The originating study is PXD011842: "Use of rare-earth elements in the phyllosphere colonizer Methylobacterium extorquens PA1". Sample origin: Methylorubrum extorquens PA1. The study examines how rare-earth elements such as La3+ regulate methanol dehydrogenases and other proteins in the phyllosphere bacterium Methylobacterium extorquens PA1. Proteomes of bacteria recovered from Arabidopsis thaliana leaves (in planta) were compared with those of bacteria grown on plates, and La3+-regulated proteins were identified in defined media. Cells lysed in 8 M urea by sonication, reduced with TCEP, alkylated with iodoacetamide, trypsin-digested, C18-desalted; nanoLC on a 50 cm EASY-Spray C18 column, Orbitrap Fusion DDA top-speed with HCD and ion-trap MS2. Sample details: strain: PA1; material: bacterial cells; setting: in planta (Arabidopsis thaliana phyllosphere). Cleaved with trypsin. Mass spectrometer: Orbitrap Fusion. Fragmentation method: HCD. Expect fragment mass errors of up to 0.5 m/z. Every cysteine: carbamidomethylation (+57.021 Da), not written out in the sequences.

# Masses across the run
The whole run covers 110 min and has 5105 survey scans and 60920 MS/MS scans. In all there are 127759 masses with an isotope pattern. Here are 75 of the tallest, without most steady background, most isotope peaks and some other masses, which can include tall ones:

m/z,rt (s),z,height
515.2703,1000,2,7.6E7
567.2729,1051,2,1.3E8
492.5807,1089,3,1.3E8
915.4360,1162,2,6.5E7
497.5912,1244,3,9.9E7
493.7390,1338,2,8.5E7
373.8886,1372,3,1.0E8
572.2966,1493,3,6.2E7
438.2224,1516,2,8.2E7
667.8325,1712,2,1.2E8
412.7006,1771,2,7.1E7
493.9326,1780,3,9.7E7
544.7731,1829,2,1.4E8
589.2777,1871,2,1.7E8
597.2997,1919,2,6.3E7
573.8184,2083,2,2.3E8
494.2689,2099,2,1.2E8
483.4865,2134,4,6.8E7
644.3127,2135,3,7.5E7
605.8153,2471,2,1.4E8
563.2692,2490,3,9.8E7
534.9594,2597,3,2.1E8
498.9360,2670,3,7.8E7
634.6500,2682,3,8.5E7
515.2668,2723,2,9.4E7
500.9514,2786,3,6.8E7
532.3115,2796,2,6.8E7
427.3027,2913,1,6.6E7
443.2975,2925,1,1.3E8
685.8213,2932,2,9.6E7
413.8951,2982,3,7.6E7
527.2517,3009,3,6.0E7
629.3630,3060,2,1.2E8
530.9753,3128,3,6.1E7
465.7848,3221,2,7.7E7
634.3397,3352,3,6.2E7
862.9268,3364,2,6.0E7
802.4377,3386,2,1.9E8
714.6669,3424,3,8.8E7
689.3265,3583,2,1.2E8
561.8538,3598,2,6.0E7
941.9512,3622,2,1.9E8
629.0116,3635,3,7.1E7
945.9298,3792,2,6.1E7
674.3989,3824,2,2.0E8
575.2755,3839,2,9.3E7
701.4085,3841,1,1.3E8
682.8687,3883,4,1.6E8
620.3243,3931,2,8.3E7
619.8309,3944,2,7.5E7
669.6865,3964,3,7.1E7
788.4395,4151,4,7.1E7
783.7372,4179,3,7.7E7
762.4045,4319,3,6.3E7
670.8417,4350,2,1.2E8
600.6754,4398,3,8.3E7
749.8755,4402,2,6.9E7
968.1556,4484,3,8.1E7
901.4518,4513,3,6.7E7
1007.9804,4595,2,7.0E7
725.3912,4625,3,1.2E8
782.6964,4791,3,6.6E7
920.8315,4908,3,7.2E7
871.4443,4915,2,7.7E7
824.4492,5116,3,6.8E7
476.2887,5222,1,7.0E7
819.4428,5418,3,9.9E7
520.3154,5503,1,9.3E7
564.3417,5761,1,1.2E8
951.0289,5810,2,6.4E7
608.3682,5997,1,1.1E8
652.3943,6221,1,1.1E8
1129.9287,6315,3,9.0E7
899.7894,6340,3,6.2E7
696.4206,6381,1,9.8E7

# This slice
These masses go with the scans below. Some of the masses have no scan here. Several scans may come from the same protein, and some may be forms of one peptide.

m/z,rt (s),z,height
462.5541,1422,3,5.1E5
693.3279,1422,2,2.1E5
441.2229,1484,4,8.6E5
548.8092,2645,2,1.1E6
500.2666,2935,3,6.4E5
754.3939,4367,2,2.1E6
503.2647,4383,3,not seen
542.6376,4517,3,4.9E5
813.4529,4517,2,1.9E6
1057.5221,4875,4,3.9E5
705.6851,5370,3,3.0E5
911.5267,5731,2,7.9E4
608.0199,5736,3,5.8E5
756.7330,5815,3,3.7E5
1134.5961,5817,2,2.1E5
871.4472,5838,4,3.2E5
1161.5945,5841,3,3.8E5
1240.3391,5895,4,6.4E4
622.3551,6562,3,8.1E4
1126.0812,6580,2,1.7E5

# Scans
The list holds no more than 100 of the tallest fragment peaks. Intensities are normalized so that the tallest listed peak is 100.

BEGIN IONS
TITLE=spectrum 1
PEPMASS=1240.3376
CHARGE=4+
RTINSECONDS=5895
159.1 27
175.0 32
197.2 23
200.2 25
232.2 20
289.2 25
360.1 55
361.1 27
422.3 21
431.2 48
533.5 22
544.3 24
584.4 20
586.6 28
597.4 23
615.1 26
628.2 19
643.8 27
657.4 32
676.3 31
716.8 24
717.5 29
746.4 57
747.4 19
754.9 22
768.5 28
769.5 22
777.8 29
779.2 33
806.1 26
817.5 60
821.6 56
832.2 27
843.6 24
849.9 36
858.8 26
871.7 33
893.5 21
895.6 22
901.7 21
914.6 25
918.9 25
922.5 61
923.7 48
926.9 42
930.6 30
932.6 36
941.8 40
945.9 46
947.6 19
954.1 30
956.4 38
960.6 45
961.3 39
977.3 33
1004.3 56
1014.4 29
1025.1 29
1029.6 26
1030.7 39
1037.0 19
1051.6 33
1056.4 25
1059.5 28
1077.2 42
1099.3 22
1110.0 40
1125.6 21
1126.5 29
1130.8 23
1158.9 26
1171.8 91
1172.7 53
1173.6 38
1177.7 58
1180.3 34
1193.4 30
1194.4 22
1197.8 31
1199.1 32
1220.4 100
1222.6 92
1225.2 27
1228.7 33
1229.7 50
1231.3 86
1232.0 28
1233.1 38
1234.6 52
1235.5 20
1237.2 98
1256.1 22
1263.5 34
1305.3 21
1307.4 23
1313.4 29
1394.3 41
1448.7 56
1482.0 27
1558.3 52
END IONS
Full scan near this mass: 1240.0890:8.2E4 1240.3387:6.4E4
Labelled peaks: no assignments
Rank 1: unknown

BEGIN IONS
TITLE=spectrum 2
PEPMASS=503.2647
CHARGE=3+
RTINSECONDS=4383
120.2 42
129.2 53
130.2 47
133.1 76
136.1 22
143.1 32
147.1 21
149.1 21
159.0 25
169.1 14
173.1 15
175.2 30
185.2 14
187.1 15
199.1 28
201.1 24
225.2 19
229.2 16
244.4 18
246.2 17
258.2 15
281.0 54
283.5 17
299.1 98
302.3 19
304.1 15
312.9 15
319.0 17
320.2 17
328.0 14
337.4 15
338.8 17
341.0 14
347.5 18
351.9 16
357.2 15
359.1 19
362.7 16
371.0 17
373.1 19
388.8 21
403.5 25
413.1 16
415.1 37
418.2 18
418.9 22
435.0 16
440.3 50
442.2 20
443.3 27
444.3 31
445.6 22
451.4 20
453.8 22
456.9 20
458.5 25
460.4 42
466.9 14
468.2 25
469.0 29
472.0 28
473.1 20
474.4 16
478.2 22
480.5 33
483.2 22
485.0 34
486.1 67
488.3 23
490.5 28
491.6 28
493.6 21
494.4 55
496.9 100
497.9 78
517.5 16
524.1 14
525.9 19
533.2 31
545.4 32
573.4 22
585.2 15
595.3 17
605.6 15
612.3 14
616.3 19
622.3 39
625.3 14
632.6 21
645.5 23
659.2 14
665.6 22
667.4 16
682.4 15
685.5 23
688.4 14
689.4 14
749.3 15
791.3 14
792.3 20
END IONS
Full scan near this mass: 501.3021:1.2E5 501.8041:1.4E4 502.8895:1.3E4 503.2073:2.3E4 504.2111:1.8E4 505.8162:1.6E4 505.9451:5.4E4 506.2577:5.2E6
Labelled peaks: 120.2 immonium F | 129.2 y(1)-H2O | 147.1 y(1) | 246.2 y(2) | 359.1 y(3) or b(6)²⁺ | 440.3 y(4)-H2O | 460.4 y(8)²⁺ or b(4) | 468.2 b(8)²⁺ | 525.9 b(9)²⁺ | 573.4 y(5) or y(10)²⁺
Rank 1: FQSPEQFADVIVK
Probability: 0.98
From: Efflux pump membrane transporter (BK022_01270, A0A1S1PAG3, Methylorubrum extorquens)

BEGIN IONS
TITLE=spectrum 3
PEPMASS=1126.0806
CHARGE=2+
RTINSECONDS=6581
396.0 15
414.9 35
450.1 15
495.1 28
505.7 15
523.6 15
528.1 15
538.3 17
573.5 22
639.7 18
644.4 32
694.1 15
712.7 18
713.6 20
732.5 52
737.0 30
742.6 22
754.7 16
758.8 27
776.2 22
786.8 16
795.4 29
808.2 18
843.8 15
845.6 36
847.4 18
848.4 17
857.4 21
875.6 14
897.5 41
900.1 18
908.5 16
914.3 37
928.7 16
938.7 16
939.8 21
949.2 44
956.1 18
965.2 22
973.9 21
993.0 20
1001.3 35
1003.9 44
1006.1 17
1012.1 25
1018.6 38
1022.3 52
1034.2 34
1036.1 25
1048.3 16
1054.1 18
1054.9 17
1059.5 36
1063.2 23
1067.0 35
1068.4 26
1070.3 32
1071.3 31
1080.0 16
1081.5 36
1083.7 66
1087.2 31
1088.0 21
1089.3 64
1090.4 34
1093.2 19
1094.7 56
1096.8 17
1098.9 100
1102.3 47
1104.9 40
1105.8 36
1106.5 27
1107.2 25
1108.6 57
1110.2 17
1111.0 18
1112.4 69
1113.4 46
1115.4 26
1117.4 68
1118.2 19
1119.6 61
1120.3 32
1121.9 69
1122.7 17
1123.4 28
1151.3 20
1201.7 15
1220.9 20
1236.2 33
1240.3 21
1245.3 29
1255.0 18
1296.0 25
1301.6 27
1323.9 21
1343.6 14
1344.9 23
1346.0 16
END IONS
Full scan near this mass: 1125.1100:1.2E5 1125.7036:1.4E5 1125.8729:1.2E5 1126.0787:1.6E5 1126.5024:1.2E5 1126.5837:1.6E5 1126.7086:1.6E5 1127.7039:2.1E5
Labelled peaks: 732.5 y(7) | 795.4 b(8) | 845.6 y(8) | 908.5 b(9) | 1117.4 prec-H2O²⁺ | 1121.9 b(12) | 1122.7 b(12)+i | 1201.7 y(12) | 1343.6 y(14)
Rank 1: [Gln->pyro-Glu]-QSSEIGPLLAAAGEVIGQANQSK
Probability: 0.90
From: Efflux pump membrane transporter (BK022_01270, A0A1S1PAG3, Methylorubrum extorquens)

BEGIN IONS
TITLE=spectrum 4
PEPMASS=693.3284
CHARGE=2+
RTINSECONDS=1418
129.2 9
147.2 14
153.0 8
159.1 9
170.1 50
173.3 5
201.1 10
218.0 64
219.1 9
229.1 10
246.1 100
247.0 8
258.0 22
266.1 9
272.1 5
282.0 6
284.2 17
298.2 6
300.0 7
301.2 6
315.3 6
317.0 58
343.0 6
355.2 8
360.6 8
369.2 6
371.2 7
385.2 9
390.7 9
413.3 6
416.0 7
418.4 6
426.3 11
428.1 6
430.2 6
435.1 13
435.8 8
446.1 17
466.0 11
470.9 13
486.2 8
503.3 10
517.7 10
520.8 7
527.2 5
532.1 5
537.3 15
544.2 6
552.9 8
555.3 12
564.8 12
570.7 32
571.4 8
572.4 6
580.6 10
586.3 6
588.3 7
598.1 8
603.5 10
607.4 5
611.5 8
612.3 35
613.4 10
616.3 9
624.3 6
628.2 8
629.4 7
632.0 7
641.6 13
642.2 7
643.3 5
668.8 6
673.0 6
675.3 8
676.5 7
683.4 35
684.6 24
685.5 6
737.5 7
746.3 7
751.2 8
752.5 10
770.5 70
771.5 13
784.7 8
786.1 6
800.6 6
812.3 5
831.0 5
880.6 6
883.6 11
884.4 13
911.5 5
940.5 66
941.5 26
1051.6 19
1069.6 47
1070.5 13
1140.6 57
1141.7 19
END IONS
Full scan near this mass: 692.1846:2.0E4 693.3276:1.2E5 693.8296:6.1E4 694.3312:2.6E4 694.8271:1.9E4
Labelled peaks: 129.2 y(1)-H2O | 147.2 y(1) | 218.0 a(2) | 229.1 b(2)-NH3 | 246.1 b(2) | 266.1 y(2)-H2O | 284.2 y(2) | 300.0 b(3)-NH3 | 317.0 b(3) | 355.2 y(3) | 426.3 y(4) | 446.1 b(4) | 470.9 y(10)²⁺ | 486.2 b(5)-NH3 | 503.3 b(5) | 537.3 y(5)-H2O | 555.3 y(5) | 570.7 y(12)²⁺ | 588.3 a(6) | 612.3 y(6) | 613.4 y(6)+i | 616.3 b(6) | 683.4 y(7) | 684.6 prec-H2O²⁺ | 770.5 y(8) | 771.5 y(8)+i | 883.6 y(9) | 940.5 y(10) | 941.5 y(10)+i | 1051.6 y(11)-H2O | 1069.6 y(11) | 1070.5 y(11)+i | 1140.6 y(12) | 1141.7 y(12)+i
Rank 1: NMAEGLSAGEAAHK
Probability: 0.99
From: Efflux pump membrane transporter (BK022_01270, A0A1S1PAG3, Methylorubrum extorquens)

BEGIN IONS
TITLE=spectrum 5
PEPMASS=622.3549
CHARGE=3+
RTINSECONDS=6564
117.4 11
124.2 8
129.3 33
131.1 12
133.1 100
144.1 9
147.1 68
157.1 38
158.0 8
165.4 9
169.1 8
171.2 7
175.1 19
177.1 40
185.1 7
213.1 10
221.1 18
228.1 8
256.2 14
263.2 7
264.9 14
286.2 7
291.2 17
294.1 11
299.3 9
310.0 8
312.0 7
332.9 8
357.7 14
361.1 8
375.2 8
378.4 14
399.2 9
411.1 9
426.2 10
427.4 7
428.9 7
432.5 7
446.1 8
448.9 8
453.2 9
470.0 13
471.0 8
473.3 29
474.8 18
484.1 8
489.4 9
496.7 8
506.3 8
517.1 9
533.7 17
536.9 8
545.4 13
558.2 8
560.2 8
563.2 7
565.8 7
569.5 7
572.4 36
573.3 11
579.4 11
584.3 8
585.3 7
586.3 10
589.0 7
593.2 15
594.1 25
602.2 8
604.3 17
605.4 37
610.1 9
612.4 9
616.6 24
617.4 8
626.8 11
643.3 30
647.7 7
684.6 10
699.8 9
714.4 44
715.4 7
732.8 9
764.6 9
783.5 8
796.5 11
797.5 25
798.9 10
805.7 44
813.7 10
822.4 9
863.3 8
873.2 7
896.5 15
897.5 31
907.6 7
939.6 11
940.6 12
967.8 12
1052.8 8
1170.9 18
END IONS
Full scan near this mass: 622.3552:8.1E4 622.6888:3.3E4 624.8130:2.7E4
Labelled peaks: 129.3 a(1) | 157.1 b(1) | 175.1 y(1) | 228.1 a(2) | 256.2 b(2) | 357.7 y(7)²⁺ | 473.3 y(4) | 572.4 y(5) | 573.3 y(5)+i | 586.3 y(11)²⁺ | 616.6 prec-H2O³⁺ | 643.3 y(6) | 647.7 b(12)²⁺ | 699.8 y(13)²⁺ | 714.4 y(7) | 715.4 y(7)+i | 796.5 y(15)-H2O²⁺ or y(8)-NH3 | 805.7 y(15)²⁺ | 813.7 y(8) | 939.6 b(8)
Rank 1: [Carbamyl]-IVPDVKDEIVAAVNALR
Probability: 0.90
From: Competence/damage-inducible protein A (KEC54_01780, A0AAX3WIQ2, Methylorubrum extorquens)

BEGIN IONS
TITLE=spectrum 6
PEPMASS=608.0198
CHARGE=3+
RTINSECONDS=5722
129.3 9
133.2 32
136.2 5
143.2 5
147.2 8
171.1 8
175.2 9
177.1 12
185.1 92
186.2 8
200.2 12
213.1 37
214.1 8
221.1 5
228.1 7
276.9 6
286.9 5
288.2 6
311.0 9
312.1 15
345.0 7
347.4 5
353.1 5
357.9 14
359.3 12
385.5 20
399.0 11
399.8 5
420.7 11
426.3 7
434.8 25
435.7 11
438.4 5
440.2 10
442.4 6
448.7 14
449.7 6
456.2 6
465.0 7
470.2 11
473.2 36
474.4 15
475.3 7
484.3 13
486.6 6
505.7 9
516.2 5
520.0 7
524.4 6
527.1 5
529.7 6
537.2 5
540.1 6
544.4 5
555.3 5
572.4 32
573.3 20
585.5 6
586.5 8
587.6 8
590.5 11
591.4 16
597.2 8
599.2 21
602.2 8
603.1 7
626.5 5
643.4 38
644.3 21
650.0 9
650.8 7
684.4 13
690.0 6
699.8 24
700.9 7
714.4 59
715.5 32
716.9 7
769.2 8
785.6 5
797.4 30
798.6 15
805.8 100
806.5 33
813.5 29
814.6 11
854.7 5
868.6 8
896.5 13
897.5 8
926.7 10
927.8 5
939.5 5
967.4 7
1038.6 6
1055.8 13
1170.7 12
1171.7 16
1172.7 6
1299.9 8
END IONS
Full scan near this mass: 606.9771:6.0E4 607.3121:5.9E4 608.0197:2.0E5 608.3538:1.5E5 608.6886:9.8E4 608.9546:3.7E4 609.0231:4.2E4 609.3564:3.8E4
Compared with scan 5, the neutral mass is about 43.01 Da lighter. Recurring here: scan 5's y(4), y(5), y(6), y(7), y(7)²⁺, y(8), y(13)²⁺ and y(15)²⁺. Moved by the same mass: that scan's b(8) to 896.5.
Labelled peaks: 175.2 y(1) | 185.1 a(2) | 213.1 b(2) or b(4)²⁺ | 288.2 y(2) | 357.9 y(7)²⁺ | 359.3 y(3) | 448.7 b(8)²⁺ | 473.2 y(4) | 474.4 y(4)+i | 524.4 b(5) | 572.4 y(5) | 590.5 b(11)²⁺ | 643.4 y(6) | 644.3 y(6)+i | 650.0 y(12)²⁺ | 699.8 y(13)²⁺ | 714.4 y(7) | 715.5 y(7)+i | 805.8 y(15)²⁺ | 813.5 y(8) | 814.6 y(8)+i | 896.5 b(8) | 897.5 b(8)+i | 926.7 y(9) | 927.8 y(9)+i | 1038.6 y(10)-NH3 | 1170.7 y(11)
Rank 1: IVPDVKDEIVAAVNALR
Probability: 0.99
From: Competence/damage-inducible protein A (KEC54_01780, A0AAX3WIQ2, Methylorubrum extorquens)

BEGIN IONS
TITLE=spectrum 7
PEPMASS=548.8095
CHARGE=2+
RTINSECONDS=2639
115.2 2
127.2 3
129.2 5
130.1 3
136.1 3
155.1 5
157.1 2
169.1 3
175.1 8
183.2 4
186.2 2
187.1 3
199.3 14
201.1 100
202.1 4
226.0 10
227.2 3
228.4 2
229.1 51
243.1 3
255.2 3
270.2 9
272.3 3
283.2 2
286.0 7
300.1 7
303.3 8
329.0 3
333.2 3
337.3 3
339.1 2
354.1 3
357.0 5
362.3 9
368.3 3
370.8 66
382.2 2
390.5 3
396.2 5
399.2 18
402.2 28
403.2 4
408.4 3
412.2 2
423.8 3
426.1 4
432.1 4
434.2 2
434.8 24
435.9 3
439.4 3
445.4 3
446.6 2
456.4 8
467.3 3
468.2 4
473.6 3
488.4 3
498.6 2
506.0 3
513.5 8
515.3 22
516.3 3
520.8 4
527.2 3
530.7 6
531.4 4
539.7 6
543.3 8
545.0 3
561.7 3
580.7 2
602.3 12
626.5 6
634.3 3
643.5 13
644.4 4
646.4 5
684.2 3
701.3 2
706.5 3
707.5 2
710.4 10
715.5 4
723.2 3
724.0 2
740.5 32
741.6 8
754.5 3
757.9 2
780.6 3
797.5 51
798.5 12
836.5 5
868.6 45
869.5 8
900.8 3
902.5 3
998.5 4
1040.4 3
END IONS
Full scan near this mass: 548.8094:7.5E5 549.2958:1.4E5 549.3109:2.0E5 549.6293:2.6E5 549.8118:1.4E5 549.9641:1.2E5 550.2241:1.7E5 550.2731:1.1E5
Labelled peaks: 157.1 y(1)-H2O | 175.1 y(1) | 201.1 a(2) | 229.1 b(2) | 272.3 a(3) | 300.1 b(3) | 303.3 y(2) | 339.1 b(4)-H2O | 370.8 y(6)²⁺ | 399.2 y(7)²⁺ | 402.2 y(3) | 403.2 y(3)+i | 434.8 y(8)²⁺ | 515.3 y(4) | 516.3 y(4)+i | 643.5 y(5) | 644.4 y(5)+i | 740.5 y(6) | 741.6 y(6)+i | 797.5 y(7) | 798.5 y(7)+i | 868.6 y(8) | 869.5 y(8)+i
Rank 1: DIAGPQIVQR
Probability: 0.99
From: Efflux pump membrane transporter (BK022_01270, A0A1S1PAG3, Methylorubrum extorquens)

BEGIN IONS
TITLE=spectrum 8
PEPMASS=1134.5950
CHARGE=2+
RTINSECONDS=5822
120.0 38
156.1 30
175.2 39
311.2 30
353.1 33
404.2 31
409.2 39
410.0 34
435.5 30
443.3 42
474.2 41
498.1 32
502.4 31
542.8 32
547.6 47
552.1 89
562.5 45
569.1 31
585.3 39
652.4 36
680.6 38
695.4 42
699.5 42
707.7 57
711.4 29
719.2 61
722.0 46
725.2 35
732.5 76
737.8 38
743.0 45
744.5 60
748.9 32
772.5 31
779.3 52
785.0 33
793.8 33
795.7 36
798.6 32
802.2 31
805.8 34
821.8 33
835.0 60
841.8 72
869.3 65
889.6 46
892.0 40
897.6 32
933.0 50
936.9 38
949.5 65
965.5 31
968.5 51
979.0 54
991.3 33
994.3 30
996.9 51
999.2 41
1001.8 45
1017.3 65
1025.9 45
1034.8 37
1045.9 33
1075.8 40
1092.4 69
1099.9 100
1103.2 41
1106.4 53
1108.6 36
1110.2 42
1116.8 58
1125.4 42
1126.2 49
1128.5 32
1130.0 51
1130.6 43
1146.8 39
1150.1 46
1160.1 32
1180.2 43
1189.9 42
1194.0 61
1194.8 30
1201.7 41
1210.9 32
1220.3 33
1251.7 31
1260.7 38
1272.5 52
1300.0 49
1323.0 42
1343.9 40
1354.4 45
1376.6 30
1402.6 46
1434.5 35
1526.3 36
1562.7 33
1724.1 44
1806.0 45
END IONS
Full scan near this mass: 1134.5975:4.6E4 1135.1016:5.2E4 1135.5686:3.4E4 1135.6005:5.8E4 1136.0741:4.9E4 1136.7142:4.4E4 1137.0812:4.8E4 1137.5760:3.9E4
Against scan 3, this peptide measures about 17.03 Da heavier. Recurring here: that scan's y(7), y(12) and y(14).
Labelled peaks: 547.6 y(5) | 699.5 b(7) | 732.5 y(7) | 996.9 b(10) | 1130.6 y(11) | 1201.7 y(12) | 1343.9 y(14) | 1724.1 y(18)
Rank 1: QSSEIGPLLAAAGEVIGQANQSK
Probability: 0.90
From: Efflux pump membrane transporter (BK022_01270, A0A1S1PAG3, Methylorubrum extorquens)

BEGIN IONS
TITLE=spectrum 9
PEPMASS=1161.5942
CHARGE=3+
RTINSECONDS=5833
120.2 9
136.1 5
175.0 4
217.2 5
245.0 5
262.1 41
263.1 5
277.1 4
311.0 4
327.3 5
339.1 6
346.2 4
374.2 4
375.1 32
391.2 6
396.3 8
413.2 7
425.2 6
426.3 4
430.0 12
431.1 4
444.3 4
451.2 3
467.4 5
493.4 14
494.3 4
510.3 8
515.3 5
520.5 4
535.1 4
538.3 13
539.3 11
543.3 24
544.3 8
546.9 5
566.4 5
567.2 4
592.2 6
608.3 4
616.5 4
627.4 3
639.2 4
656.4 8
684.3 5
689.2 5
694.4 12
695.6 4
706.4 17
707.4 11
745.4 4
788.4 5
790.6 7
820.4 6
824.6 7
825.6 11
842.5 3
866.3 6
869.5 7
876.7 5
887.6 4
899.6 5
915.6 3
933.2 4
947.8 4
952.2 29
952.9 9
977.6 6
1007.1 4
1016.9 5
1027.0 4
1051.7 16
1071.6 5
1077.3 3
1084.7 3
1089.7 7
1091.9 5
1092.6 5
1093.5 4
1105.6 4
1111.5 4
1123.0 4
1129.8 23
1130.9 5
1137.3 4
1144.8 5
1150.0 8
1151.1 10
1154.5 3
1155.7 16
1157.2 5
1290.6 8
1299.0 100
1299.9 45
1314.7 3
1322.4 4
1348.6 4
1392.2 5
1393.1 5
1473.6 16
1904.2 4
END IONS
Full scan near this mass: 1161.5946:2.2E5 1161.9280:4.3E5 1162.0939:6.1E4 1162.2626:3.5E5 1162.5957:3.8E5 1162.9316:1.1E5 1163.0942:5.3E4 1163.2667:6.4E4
Labelled peaks: 120.2 immonium F | 136.1 immonium Y | 175.0 y(1) | 262.1 b(2) | 374.2 y(3) | 375.1 b(3) | 510.3 a(4) | 538.3 b(4) | 546.9 y(9)²⁺ | 616.5 y(5) | 684.3 b(5)-NH3 | 745.4 y(6) | 788.4 b(6) | 825.6 y(15)²⁺ | 887.6 b(7) | 952.2 y(18)²⁺ or b(18)-H2O²⁺ | 977.6 y(8) | 1051.7 y(20)²⁺ | 1092.6 y(9) | 1093.5 y(9)+i | 1129.8 y(22)²⁺ | 1155.7 prec-H2O³⁺ | 1299.0 y(25)²⁺ | 1473.6 y(28)²⁺
Rank 1: FNLYYSVPLQGVAQPGVSTGQALDTMEEIAKR
Probability: 0.99
From: Efflux pump membrane transporter (BK022_01270, A0A1S1PAG3, Methylorubrum extorquens)

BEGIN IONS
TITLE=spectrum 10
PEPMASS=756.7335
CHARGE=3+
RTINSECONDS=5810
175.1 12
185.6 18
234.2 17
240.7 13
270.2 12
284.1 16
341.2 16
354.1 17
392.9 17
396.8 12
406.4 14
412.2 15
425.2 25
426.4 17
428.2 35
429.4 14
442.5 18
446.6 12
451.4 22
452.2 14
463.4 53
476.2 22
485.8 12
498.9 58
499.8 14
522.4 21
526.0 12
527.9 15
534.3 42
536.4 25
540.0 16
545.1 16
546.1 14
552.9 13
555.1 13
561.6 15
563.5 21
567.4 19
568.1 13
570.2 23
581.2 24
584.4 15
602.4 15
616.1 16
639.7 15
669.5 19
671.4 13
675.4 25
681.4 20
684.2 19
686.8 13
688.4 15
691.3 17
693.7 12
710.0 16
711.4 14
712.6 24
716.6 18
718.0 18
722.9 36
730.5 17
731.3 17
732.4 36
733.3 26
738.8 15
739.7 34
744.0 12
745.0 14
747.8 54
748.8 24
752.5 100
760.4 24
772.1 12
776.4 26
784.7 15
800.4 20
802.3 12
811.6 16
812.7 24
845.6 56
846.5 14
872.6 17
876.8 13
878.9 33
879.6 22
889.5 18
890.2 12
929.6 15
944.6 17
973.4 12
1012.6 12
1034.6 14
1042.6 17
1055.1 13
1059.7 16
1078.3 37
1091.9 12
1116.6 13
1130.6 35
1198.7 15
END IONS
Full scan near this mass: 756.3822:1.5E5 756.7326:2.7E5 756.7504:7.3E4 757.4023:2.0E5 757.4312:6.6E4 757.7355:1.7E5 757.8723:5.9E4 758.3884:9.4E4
Labelled peaks: 234.2 y(2) | 463.4 b(9)²⁺ | 476.2 y(4) | 498.9 b(10)²⁺ | 534.3 b(11)²⁺ | 584.4 b(6)-H2O | 602.4 b(6) | 671.4 a(7) | 675.4 y(6) | 681.4 b(7)-H2O | 712.6 b(15)²⁺ | 732.4 y(7) | 845.6 y(8) | 846.5 y(8)+i | 944.6 y(9) | 1130.6 y(11)
Rank 1: QSSEIGPLLAAAGEVIGQANQSK
Probability: 0.90
From: Efflux pump membrane transporter (BK022_01270, A0A1S1PAG3, Methylorubrum extorquens)

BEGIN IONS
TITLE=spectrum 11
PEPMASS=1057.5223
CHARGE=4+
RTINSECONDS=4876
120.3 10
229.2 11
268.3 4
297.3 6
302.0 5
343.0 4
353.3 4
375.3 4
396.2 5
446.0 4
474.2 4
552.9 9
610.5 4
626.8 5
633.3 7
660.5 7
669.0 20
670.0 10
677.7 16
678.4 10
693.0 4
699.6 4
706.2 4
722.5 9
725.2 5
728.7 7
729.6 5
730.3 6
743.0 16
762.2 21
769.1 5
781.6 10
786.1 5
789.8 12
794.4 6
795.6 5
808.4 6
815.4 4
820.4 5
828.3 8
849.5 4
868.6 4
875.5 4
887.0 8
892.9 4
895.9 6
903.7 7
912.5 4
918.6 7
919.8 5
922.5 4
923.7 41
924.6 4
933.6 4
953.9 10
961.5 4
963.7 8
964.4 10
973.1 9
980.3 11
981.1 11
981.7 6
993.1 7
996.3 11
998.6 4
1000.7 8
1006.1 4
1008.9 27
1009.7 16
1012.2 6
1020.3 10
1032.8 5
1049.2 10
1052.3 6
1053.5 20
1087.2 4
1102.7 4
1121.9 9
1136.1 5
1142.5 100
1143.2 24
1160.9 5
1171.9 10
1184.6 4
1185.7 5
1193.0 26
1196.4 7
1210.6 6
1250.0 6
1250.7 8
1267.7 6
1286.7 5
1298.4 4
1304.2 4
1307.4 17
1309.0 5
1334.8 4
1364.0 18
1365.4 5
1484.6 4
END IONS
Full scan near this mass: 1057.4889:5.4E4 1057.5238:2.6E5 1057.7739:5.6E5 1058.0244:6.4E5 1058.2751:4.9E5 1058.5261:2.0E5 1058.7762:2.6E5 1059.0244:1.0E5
Labelled peaks: 120.3 immonium F | 229.2 b(2) or y(2)-NH3 | 677.7 b(12)²⁺ | 923.7 y(18)²⁺ | 973.1 b(17)²⁺ | 980.3 y(19)²⁺ | 1008.9 y(20)²⁺ | 1049.2 y(21)-H2O²⁺ | 1142.5 y(23)²⁺ | 1193.0 y(24)²⁺ | 1267.7 b(11) | 1286.7 y(13) | 1307.4 y(26)²⁺ | 1364.0 y(27)²⁺
Rank 1: VEMGQKDYTTNSFLNDTPAVGIGAFQRPGTNALEAAESVK
Probability: 0.90
From: Efflux pump membrane transporter (BK022_01270, A0A1S1PAG3, Methylorubrum extorquens)

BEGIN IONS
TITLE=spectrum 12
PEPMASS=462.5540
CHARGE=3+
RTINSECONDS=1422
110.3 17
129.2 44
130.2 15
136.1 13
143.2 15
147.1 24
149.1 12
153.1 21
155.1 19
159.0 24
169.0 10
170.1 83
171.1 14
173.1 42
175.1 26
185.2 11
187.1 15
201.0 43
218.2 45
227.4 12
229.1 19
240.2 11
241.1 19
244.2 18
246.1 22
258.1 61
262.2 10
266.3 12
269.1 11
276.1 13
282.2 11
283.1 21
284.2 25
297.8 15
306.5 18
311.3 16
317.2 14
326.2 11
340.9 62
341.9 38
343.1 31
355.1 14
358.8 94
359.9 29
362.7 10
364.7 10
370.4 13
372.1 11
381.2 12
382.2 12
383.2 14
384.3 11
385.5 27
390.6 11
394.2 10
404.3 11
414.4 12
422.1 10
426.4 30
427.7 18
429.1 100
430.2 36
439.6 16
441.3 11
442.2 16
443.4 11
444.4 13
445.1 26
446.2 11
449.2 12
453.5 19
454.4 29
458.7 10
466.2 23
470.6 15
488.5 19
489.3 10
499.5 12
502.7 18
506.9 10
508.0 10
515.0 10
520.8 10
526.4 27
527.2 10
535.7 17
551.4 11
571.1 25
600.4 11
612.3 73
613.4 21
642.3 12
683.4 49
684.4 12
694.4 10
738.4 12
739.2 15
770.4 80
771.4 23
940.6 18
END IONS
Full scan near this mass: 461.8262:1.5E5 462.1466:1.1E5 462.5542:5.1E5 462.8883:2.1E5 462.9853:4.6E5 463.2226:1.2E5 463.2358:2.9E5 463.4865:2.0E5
The same neutral mass as scan 4, in a different charge state and at about the same time. Recurring here: scan 4's b(3), y(1), y(2), y(4), y(6), y(7), y(8) and y(12)²⁺.
Labelled peaks: 129.2 y(1)-H2O | 147.1 y(1) | 218.2 a(2) | 229.1 b(2)-NH3 | 246.1 b(2) | 284.2 y(2) | 317.2 b(3) | 426.4 y(4) | 571.1 y(12)²⁺ | 612.3 y(6) | 613.4 y(6)+i | 683.4 y(7) | 684.4 y(7)+i | 770.4 y(8) | 771.4 y(8)+i
Rank 1: NMAEGLSAGEAAHK
Probability: 0.99
From: Efflux pump membrane transporter (BK022_01270, A0A1S1PAG3, Methylorubrum extorquens)

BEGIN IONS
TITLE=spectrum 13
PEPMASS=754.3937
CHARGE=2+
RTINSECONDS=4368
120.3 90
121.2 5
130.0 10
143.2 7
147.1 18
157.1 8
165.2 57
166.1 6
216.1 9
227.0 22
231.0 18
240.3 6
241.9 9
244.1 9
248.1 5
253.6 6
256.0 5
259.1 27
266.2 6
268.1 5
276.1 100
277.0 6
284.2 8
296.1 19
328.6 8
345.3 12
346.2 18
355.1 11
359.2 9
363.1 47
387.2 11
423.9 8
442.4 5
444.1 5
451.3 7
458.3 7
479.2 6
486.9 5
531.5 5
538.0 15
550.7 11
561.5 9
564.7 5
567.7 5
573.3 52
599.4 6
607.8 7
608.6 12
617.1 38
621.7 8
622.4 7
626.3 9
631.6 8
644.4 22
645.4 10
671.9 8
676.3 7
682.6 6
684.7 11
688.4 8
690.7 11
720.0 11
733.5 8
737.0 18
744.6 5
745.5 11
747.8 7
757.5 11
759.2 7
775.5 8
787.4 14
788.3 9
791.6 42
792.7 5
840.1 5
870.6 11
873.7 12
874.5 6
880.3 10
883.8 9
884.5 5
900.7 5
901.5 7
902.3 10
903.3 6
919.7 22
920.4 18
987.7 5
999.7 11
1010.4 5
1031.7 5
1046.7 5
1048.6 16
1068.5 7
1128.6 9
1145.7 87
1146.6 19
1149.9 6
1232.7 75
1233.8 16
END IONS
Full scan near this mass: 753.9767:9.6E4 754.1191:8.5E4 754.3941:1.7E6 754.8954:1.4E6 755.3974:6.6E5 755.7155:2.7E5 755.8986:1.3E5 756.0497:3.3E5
Labelled peaks: 147.1 y(1) | 248.1 a(2) | 259.1 b(2)-NH3 | 276.1 b(2) | 345.3 b(3)-H2O | 346.2 b(3)-NH3 | 359.2 y(3) | 363.1 b(3) | 458.3 y(4) | 573.3 y(5) | 617.1 y(11)²⁺ | 644.4 y(6) | 645.4 y(6)+i | 745.5 prec-H2O²⁺ | 791.6 y(7) | 792.7 y(7)+i | 901.5 y(8)-H2O | 919.7 y(8) | 1048.6 y(9) | 1128.6 y(10)-NH3 | 1145.7 y(10) | 1146.6 y(10)+i | 1232.7 y(11) | 1233.8 y(11)+i
Rank 1: FQSPEQFADVIVK
Probability: 0.99
From: Efflux pump membrane transporter (BK022_01270, A0A1S1PAG3, Methylorubrum extorquens)

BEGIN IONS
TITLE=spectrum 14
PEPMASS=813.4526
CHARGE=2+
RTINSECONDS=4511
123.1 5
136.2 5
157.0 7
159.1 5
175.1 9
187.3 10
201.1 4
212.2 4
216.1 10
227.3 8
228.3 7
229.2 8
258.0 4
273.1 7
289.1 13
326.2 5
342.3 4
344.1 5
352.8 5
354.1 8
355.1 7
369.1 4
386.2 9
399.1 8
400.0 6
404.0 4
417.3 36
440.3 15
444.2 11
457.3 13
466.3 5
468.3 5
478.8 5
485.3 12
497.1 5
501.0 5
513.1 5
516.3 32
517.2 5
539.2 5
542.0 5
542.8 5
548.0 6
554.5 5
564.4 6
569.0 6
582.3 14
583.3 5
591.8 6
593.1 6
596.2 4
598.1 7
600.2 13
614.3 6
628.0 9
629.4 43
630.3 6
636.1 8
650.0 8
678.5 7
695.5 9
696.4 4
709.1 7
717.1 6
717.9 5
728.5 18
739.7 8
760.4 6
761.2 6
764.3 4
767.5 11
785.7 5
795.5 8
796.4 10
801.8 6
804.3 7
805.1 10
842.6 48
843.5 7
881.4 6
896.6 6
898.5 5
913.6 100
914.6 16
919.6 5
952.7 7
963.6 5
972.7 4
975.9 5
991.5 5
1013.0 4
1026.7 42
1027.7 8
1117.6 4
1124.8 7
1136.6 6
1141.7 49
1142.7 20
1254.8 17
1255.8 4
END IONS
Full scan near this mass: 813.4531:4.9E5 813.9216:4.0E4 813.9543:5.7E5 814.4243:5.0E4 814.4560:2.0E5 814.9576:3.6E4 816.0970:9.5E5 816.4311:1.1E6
Labelled peaks: 175.1 y(1) | 289.1 y(2) | 354.1 b(4)-H2O | 417.3 y(3) | 457.3 a(5) or y(8)²⁺ | 468.3 b(5)-NH3 | 485.3 b(5) | 516.3 y(4) | 517.2 y(4)+i | 582.3 b(6)-H2O | 628.0 y(11)²⁺ | 629.4 y(5) | 630.3 y(5)+i | 695.5 b(7)-H2O | 728.5 y(6) | 767.5 b(8)-NH3 | 842.6 y(7) | 843.5 y(7)+i | 881.4 b(9)-NH3 | 896.6 y(8)-NH3 | 898.5 b(9) | 913.6 y(8) | 914.6 y(8)+i | 1026.7 y(9) | 1027.7 y(9)+i | 1141.7 y(10) | 1142.7 y(10)+i | 1254.8 y(11) | 1255.8 y(11)+i
Rank 1: VGTNLDIANVLVQNR
Probability: 0.99
From: Efflux pump membrane transporter (BK022_01270, A0A1S1PAG3, Methylorubrum extorquens)

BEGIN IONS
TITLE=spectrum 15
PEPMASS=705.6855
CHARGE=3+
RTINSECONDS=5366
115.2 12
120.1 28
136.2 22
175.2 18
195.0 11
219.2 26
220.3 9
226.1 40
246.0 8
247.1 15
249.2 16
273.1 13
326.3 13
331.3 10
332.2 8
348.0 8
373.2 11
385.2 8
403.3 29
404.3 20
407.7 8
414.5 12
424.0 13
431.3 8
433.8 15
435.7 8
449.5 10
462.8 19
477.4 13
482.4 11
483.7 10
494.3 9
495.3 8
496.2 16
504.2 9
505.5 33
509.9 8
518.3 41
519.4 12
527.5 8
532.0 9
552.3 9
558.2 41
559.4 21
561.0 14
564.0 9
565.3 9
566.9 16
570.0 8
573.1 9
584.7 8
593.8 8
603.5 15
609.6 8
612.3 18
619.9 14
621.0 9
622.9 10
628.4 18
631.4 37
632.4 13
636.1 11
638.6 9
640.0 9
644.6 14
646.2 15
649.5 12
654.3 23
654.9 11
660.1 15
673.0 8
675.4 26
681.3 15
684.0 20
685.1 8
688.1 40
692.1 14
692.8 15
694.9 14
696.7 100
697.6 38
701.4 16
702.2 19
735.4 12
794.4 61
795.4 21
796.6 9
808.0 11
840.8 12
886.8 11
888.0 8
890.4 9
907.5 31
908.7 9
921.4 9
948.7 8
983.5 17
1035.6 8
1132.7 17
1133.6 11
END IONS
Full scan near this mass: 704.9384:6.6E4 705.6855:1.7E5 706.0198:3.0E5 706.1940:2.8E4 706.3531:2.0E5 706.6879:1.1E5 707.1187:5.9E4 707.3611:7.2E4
Labelled peaks: 120.1 immonium F | 136.2 immonium Y | 175.2 y(1) | 219.2 a(2) | 247.1 b(2) | 385.2 y(3)-H2O | 403.3 y(3) | 431.3 b(4)-H2O | 518.3 y(4) | 519.4 y(4)+i | 566.9 y(9)²⁺ | 631.4 y(5) | 632.4 y(5)+i | 794.4 y(6) | 795.4 y(6)+i | 907.5 y(7) | 983.5 b(9) | 1035.6 y(8) | 1132.7 y(9) | 1133.6 y(9)+i
Rank 1: VFTTFGNDTPQLYLDIDR
Probability: 0.99
From: Efflux pump membrane transporter (BK022_01270, A0A1S1PAG3, Methylorubrum extorquens)

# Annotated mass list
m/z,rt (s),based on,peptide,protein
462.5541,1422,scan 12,NMAEGLSAGEAAHK,Efflux pump membrane transporter (A0A1S1PAG3)
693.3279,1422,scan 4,NMAEGLSAGEAAHK,Efflux pump membrane transporter (A0A1S1PAG3)
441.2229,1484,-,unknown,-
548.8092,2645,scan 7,DIAGPQIVQR,Efflux pump membrane transporter (A0A1S1PAG3)
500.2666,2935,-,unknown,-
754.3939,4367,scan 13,FQSPEQFADVIVK,Efflux pump membrane transporter (A0A1S1PAG3)
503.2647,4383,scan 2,FQSPEQFADVIVK,Efflux pump membrane transporter (A0A1S1PAG3)
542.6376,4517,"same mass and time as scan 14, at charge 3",VGTNLDIANVLVQNR,Efflux pump membrane transporter (A0A1S1PAG3)
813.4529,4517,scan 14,VGTNLDIANVLVQNR,Efflux pump membrane transporter (A0A1S1PAG3)
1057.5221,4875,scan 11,VEMGQKDYTTNSFLNDTPAVGIGAFQRPGTNALEAAESVK,Efflux pump membrane transporter (A0A1S1PAG3)
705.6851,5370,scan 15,VFTTFGNDTPQLYLDIDR,Efflux pump membrane transporter (A0A1S1PAG3)
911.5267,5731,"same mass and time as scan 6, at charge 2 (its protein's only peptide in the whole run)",IVPDVKDEIVAAVNALR,Competence/damage-inducible protein A (A0AAX3WIQ2) (rests on one peptide)
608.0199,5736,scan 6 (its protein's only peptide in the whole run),IVPDVKDEIVAAVNALR,Competence/damage-inducible protein A (A0AAX3WIQ2) (rests on one peptide)
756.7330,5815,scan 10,QSSEIGPLLAAAGEVIGQANQSK,Efflux pump membrane transporter (A0A1S1PAG3)
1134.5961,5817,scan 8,QSSEIGPLLAAAGEVIGQANQSK,Efflux pump membrane transporter (A0A1S1PAG3)
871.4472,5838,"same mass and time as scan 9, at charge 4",FNLYYSVPLQGVAQPGVSTGQALDTMEEIAKR,Efflux pump membrane transporter (A0A1S1PAG3)
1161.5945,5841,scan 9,FNLYYSVPLQGVAQPGVSTGQALDTMEEIAKR,Efflux pump membrane transporter (A0A1S1PAG3)
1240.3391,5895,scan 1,unknown,-
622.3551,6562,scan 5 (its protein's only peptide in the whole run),[Carbamyl]-IVPDVKDEIVAAVNALR,Competence/damage-inducible protein A (A0AAX3WIQ2) (rests on one peptide)
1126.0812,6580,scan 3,[Gln->pyro-Glu]-QSSEIGPLLAAAGEVIGQANQSK,Efflux pump membrane transporter (A0A1S1PAG3)

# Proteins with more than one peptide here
- Scans 2, 3, 4, 7, 8, 9, 10, 11, 12, 13, 14 and 15: 8 peptides of Efflux pump membrane transporter (BK022_01270, A0A1S1PAG3, Methylorubrum extorquens). These scans cover residues 98-112, 243-255, 270-309, 421-434, 697-719, 724-741 and 817-858 of its 1069 residues.